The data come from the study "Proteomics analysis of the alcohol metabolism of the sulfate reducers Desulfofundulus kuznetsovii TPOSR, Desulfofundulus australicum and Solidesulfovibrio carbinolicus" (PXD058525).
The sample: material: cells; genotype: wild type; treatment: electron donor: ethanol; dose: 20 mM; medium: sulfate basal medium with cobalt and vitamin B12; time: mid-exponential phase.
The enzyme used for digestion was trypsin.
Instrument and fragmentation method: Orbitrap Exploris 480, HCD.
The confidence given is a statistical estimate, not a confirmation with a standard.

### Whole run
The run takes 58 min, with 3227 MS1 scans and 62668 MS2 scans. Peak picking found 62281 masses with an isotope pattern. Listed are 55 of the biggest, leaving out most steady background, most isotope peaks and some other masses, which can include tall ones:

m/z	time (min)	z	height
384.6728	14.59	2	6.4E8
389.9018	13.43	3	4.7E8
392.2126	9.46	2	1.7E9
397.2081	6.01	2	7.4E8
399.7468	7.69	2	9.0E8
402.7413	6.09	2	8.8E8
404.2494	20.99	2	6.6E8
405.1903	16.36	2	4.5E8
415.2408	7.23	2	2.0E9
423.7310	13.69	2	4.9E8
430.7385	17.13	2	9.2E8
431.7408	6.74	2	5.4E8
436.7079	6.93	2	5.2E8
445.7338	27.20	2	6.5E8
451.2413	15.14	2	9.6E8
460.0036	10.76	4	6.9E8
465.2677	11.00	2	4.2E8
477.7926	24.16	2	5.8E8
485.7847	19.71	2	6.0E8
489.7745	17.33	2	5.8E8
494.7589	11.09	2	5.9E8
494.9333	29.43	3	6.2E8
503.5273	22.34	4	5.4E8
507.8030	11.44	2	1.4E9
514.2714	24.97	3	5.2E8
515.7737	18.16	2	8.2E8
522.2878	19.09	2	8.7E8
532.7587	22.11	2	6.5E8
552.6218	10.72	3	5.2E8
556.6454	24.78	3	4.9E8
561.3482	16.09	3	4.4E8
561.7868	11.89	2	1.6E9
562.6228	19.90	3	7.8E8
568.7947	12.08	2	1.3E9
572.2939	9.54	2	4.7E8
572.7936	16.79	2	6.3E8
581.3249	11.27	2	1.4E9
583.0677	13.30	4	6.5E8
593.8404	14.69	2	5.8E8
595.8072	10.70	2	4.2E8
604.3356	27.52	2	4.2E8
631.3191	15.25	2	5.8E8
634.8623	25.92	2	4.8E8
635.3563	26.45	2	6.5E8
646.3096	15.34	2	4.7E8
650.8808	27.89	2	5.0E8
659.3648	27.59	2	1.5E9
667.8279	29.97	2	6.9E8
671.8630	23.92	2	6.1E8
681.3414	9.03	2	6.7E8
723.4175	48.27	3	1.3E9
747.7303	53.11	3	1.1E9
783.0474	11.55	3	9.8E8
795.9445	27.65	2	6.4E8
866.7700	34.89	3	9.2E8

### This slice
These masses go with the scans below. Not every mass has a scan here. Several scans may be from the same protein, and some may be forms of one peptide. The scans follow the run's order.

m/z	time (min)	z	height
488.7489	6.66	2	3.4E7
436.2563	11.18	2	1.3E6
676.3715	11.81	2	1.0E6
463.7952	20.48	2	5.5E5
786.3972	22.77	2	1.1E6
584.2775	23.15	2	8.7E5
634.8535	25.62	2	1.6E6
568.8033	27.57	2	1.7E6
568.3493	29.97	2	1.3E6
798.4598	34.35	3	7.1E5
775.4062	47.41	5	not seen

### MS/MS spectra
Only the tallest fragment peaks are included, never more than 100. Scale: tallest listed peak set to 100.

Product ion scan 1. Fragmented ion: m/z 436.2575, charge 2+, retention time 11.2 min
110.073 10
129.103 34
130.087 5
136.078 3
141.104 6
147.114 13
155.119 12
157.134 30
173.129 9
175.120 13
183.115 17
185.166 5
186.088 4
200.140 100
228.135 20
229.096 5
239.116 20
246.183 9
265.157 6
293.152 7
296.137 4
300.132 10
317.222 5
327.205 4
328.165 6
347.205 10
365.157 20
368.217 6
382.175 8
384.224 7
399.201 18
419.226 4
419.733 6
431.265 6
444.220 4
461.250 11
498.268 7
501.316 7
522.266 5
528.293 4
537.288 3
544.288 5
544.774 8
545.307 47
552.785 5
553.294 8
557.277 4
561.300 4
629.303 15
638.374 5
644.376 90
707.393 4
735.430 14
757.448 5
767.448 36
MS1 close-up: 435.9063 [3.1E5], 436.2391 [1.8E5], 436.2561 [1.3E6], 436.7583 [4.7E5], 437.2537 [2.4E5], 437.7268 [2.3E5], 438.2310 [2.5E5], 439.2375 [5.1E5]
Peaks accounted for:
- 129.10: y1-18
- 130.09: y1-17
- 147.11: y1
- 186.09: int. NA
- 200.14: a2
- 228.14: b2
- 229.10: int. NN
- 246.18: y2
- 300.13: int. NNA
- 317.22: y3
- 327.21: b3
- 328.17: int. VNN
- 399.20: int. VNNA
- 431.27: y4
- 537.29: b5-18
- 545.31: y5
- 644.38: y6
- 707.39: b7-18
Proposed peptide: NLVNNAVK [very high]
From: Sensory/regulatory protein RpfC (C3Y92_04530, A0A4P6HJ01, Solidesulfovibrio carbinolicus)

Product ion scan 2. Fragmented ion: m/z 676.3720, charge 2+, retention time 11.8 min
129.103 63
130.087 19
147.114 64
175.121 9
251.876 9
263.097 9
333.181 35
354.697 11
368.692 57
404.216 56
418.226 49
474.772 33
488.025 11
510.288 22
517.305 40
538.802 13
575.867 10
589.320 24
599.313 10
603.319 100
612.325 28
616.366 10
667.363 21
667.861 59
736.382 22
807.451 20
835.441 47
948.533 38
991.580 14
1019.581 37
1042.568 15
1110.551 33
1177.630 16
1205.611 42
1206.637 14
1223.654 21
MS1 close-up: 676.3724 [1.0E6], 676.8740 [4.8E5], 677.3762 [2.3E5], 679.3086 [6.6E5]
Peaks accounted for:
- 129.10: y1-18
- 130.09: y1-17
- 147.11: y1
- 333.18: y3
- 368.69: b6^2+
- 404.22: y4
- 418.23: b7^2+
- 474.77: b8^2+
- 510.29: b9^2+
- 517.31: y5
- 538.80: b10^2+
- 589.32: y11-18^2+
- 599.31: b5
- 603.32: b11^2+
- 616.37: y6
- 667.36: precursor-18^2+
- 667.86: precursor-17^2+
- 736.38: b6
- 807.45: a7
- 835.44: b7
- 948.53: b8
- 1019.58: b9
- 1177.63: y11-18
- 1205.61: b11
Proposed peptide: RAEELHVLAGEK [very high]
From: Sensory/regulatory protein RpfC (C3Y92_04530, A0A4P6HJ01, Solidesulfovibrio carbinolicus)

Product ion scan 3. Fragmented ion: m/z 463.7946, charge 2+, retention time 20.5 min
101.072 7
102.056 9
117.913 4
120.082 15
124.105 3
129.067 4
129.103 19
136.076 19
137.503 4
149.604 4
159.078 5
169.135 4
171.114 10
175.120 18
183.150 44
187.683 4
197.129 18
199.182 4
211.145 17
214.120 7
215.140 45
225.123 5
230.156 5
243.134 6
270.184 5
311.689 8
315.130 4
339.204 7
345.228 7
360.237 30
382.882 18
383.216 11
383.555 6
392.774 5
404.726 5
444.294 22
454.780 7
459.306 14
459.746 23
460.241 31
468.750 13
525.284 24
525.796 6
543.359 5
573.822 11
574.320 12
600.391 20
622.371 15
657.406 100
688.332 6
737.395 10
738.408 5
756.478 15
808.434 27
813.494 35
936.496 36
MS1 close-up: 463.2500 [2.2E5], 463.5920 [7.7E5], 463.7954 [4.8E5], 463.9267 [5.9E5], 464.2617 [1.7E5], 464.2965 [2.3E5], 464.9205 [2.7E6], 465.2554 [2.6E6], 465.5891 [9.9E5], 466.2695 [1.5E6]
Peaks accounted for:
- 171.11: b2
- 175.12: y1
- 214.12: int. GVG
- 270.18: b3
- 345.23: y3
- 444.29: y4
- 454.78: precursor-18^2+
- 543.36: y5
- 600.39: y6
- 657.41: y7
- 756.48: y8
- 813.49: y9
Proposed peptide: LGVGGVVVAR [very high]
From: Sensory/regulatory protein RpfC (C3Y92_04530, A0A4P6HJ01, Solidesulfovibrio carbinolicus)
Likely interfering peptide: ELPIQADYVGKR (3+, m/z 463.59): b2 243.13, y3 360.24, y4 459.31, y5 622.37, y6 737.40, y7 808.43, y8 936.50

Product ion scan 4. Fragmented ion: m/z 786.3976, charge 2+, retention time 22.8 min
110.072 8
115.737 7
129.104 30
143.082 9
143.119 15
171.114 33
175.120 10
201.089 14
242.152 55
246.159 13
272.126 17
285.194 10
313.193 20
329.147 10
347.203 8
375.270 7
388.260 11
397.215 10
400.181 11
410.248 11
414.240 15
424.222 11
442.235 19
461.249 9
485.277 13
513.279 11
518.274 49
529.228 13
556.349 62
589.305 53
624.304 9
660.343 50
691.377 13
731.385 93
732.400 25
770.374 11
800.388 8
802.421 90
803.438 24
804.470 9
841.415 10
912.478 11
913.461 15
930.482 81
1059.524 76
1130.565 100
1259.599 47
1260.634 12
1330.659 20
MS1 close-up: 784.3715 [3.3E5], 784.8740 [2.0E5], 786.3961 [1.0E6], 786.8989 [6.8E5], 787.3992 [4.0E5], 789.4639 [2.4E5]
Peaks accounted for:
- 143.08: int. AA
- 143.12: a2
- 171.11: b2
- 175.12: y1
- 201.09: int. AE
- 242.15: b3
- 246.16: y2
- 272.13: int. AAE
- 285.19: a4
- 313.19: b4
- 329.15: int. AEQ
- 347.20: y3
- 414.24: a5
- 424.22: b5-18
- 442.24: b5
- 461.25: y4
- 485.28: a6
- 513.28: b6
- 518.27: y5
- 589.31: y6
- 624.30: b7-18
- 660.34: y7
- 731.39: y8
- 770.37: b8
- 802.42: y9
- 841.42: b9
- 912.48: y10-18
- 913.46: y10-17
- 930.48: y10
- 1059.52: y11
- 1130.57: y12
- 1259.60: y13
- 1330.66: y14
Proposed peptide: GLAAEAEQAAAAGNTAR [very high]
From: Sensory/regulatory protein RpfC (C3Y92_04530, A0A4P6HJ01, Solidesulfovibrio carbinolicus)

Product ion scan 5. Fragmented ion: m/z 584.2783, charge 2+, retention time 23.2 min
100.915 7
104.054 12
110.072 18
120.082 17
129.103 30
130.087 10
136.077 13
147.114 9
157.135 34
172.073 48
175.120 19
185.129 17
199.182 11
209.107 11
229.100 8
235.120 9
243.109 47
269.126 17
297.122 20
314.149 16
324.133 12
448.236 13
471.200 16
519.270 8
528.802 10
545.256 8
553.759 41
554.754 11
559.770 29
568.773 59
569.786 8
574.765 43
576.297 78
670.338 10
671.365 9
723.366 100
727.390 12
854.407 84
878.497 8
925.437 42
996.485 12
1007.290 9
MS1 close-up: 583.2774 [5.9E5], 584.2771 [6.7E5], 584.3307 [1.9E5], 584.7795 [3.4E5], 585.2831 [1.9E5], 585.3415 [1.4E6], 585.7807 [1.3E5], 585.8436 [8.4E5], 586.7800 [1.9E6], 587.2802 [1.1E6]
Peaks accounted for:
- 104.05: imm M
- 120.08: imm F
- 172.07: b2
- 175.12: y1
- 243.11: b3
- 297.12: b4-17
- 314.15: b4
- 448.24: y4
- 519.27: y5
- 576.30: y6
- 723.37: y7
- 854.41: y8
- 925.44: y9
- 996.49: y10
Proposed peptide: GNAAMFGAAAMR [very high]
From: Sensory/regulatory protein RpfC (C3Y92_04530, A0A4P6HJ01, Solidesulfovibrio carbinolicus)

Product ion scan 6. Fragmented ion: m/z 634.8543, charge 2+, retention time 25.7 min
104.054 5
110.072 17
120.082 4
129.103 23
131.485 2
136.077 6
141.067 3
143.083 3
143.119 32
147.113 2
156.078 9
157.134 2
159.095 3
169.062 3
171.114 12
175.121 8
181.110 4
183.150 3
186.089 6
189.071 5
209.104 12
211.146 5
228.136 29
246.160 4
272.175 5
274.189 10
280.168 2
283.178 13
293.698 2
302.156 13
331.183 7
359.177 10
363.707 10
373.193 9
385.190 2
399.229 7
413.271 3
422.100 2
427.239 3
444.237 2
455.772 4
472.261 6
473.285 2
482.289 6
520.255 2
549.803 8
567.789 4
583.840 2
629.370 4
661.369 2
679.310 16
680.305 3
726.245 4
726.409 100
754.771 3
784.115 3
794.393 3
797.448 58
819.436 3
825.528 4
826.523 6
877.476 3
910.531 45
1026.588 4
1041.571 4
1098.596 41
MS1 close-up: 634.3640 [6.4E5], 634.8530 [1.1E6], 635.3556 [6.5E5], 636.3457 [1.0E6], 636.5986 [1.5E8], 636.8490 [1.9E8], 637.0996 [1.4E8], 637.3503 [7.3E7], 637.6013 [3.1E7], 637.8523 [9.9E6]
Peaks accounted for:
- 104.05: imm M
- 110.07: imm H
- 120.08: imm F
- 143.12: a2
- 171.11: b2
- 175.12: y1
- 189.07: int. GM
- 228.14: b3
- 246.16: y2
- 302.16: int. GML
- 331.18: a4
- 359.18: b4
- 363.71: y6^2+
- 373.19: int. GMLA
- 399.23: y7^2+
- 455.77: y8^2+
- 472.26: b5
- 482.29: y4
- 549.80: y10^2+
- 726.41: y6
- 797.45: y7
- 910.53: y8
- 1041.57: y9
- 1098.60: y10
Proposed peptide: AVGMLAPFHVAR [very high]
From: Sensory/regulatory protein RpfC (C3Y92_04530, A0A4P6HJ01, Solidesulfovibrio carbinolicus)

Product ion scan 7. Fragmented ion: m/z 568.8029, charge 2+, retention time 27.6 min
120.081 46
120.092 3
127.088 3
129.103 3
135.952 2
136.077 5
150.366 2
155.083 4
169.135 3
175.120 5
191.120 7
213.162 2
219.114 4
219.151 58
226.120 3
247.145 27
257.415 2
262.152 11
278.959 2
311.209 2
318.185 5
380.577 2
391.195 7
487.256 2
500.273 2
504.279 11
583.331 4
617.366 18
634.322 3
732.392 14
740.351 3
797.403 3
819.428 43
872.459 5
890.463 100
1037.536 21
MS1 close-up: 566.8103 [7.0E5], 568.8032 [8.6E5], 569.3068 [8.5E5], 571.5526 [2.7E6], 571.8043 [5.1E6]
Peaks accounted for:
- 120.08: imm F
- 175.12: y1
- 191.12: int. FA-28
- 219.11: int. FA
- 219.15: a2
- 247.15: b2
- 262.15: y2
- 318.19: b3
- 391.20: y3
- 487.26: y4-17
- 504.28: y4
- 617.37: y5
- 732.39: y6
- 819.43: y7
- 872.46: y8-18
- 890.46: y8
- 1037.54: y9
Proposed peptide: VFASDLLESR [very high]
From: Sensory/regulatory protein RpfC (C3Y92_04530, A0A4P6HJ01, Solidesulfovibrio carbinolicus)

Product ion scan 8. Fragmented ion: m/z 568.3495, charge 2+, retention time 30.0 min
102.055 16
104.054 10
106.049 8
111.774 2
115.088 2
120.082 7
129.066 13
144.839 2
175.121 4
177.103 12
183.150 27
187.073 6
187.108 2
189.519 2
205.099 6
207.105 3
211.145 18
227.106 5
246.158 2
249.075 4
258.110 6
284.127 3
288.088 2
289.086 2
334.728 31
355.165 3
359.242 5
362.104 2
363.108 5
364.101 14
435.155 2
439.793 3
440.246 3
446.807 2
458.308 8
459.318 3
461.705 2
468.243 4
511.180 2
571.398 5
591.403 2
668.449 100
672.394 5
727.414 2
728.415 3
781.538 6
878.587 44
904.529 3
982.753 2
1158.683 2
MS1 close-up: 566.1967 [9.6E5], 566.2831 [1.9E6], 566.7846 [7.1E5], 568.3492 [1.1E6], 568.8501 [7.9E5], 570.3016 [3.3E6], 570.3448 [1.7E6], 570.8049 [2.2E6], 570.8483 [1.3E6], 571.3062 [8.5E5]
Peaks accounted for:
- 102.06: imm E
- 129.07: b2
- 175.12: y1
- 183.15: int. PL-28
- 187.07: int. GE
- 211.15: int. PL
- 227.11: int. EP
- 246.16: y2
- 258.11: b3
- 284.13: int. GEP
- 334.73: y6^2+
- 355.17: b4
- 359.24: y3
- 439.79: y8^2+
- 458.31: y4
- 468.24: b5
- 571.40: y5
- 668.45: y6
- 781.54: y7
- 878.59: y8
Proposed peptide: AGEPLPLVLAR [very high]
From: Sensory/regulatory protein RpfC (C3Y92_04530, A0A4P6HJ01, Solidesulfovibrio carbinolicus)

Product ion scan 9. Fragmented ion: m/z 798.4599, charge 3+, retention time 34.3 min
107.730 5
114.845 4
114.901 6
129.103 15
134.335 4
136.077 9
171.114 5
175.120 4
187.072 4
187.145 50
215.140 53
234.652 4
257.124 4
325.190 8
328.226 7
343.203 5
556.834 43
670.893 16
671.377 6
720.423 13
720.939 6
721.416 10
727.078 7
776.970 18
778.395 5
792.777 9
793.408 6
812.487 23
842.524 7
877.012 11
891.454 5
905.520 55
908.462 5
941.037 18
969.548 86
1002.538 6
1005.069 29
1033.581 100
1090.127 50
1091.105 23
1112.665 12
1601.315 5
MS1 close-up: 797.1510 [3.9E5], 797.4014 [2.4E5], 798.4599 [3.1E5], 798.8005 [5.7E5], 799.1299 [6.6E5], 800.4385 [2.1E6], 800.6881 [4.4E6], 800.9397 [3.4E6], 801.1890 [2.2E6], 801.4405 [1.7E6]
Peaks accounted for:
- 171.11: int. LG
- 175.12: y1
- 187.07: int. GE
- 187.15: a2
- 215.14: b2
- 328.23: b3
- 556.83: y11^2+
- 670.89: y13^2+
- 720.42: y14^2+
- 776.97: y15^2+
- 792.78: precursor-17^3+
- 812.49: y16^2+
- 842.52: y8
- 877.01: y17^2+
- 905.52: y18^2+
- 941.04: y19^2+
- 969.55: y20^2+
- 1005.07: y21^2+
- 1033.58: y22^2+
- 1090.13: y23^2+
- 1112.67: y11
Proposed peptide: TLLGAGAGEALVLDGGRPLGVVTTR [very high]
From: Sensory/regulatory protein RpfC (C3Y92_04530, A0A4P6HJ01, Solidesulfovibrio carbinolicus)

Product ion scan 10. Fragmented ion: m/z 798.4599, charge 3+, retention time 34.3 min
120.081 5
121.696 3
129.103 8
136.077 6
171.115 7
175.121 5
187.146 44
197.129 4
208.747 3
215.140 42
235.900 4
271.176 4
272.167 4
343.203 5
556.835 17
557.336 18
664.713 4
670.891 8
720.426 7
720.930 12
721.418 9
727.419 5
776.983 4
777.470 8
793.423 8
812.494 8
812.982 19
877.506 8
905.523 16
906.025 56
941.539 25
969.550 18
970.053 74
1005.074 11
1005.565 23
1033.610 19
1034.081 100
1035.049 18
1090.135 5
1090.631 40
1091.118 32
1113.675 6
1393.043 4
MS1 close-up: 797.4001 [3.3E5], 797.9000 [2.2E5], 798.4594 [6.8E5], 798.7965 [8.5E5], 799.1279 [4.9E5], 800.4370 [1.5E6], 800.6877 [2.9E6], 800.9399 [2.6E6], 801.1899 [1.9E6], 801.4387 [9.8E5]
Same precursor as scan 9 and at about the same time. The peaks in common include scan 9's y1, y11^2+, y13^2+, y14^2+, y16^2+, y18^2+, y20^2+ and y21^2+.
Peaks accounted for:
- 175.12: y1
- 187.15: a2
- 197.13: b2-18
- 215.14: b2
- 556.84: y11^2+
- 557.34: y11^2+ isotope
- 670.89: y13^2+
- 720.43: y14^2+
- 812.49: y16^2+
- 905.52: y18^2+
- 969.55: y20^2+
- 1005.07: y21^2+
Proposed peptide: TLLGAGAGEALVLDGGRPLGVVTTR [high]
From: Sensory/regulatory protein RpfC (C3Y92_04530, A0A4P6HJ01, Solidesulfovibrio carbinolicus)

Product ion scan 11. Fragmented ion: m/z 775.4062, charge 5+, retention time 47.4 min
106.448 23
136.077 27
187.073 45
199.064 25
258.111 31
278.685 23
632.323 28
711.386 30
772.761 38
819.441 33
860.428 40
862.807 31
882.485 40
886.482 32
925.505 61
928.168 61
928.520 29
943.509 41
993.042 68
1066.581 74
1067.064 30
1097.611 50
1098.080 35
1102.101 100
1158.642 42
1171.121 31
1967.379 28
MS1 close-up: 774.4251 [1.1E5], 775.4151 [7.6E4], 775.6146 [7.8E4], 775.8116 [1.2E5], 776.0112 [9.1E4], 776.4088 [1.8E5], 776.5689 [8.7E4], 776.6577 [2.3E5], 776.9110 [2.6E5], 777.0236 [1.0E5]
Peaks accounted for: nothing assigned
Proposed peptide: none found

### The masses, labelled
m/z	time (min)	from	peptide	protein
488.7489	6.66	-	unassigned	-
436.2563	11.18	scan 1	NLVNNAVK	Sensory/regulatory protein RpfC (A0A4P6HJ01)
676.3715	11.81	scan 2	RAEELHVLAGEK	Sensory/regulatory protein RpfC (A0A4P6HJ01)
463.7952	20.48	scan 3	LGVGGVVVAR	Sensory/regulatory protein RpfC (A0A4P6HJ01)
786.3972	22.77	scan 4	GLAAEAEQAAAAGNTAR	Sensory/regulatory protein RpfC (A0A4P6HJ01)
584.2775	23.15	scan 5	GNAAMFGAAAMR	Sensory/regulatory protein RpfC (A0A4P6HJ01)
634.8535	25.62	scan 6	AVGMLAPFHVAR	Sensory/regulatory protein RpfC (A0A4P6HJ01)
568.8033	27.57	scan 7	VFASDLLESR	Sensory/regulatory protein RpfC (A0A4P6HJ01)
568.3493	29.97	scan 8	AGEPLPLVLAR	Sensory/regulatory protein RpfC (A0A4P6HJ01)
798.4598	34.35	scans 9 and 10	TLLGAGAGEALVLDGGRPLGVVTTR	Sensory/regulatory protein RpfC (A0A4P6HJ01)
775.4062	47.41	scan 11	unassigned	-

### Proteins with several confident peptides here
- Scans 1, 2, 3, 4, 5, 6, 7, 8, 9 and 10: 9 peptides of Sensory/regulatory protein RpfC (C3Y92_04530, A0A4P6HJ01, Solidesulfovibrio carbinolicus). These scans cover residues 32-56, 114-125, 151-161, 165-174, 523-534, 820-827, 968-977 and 1151-1179 of its 1207 residues.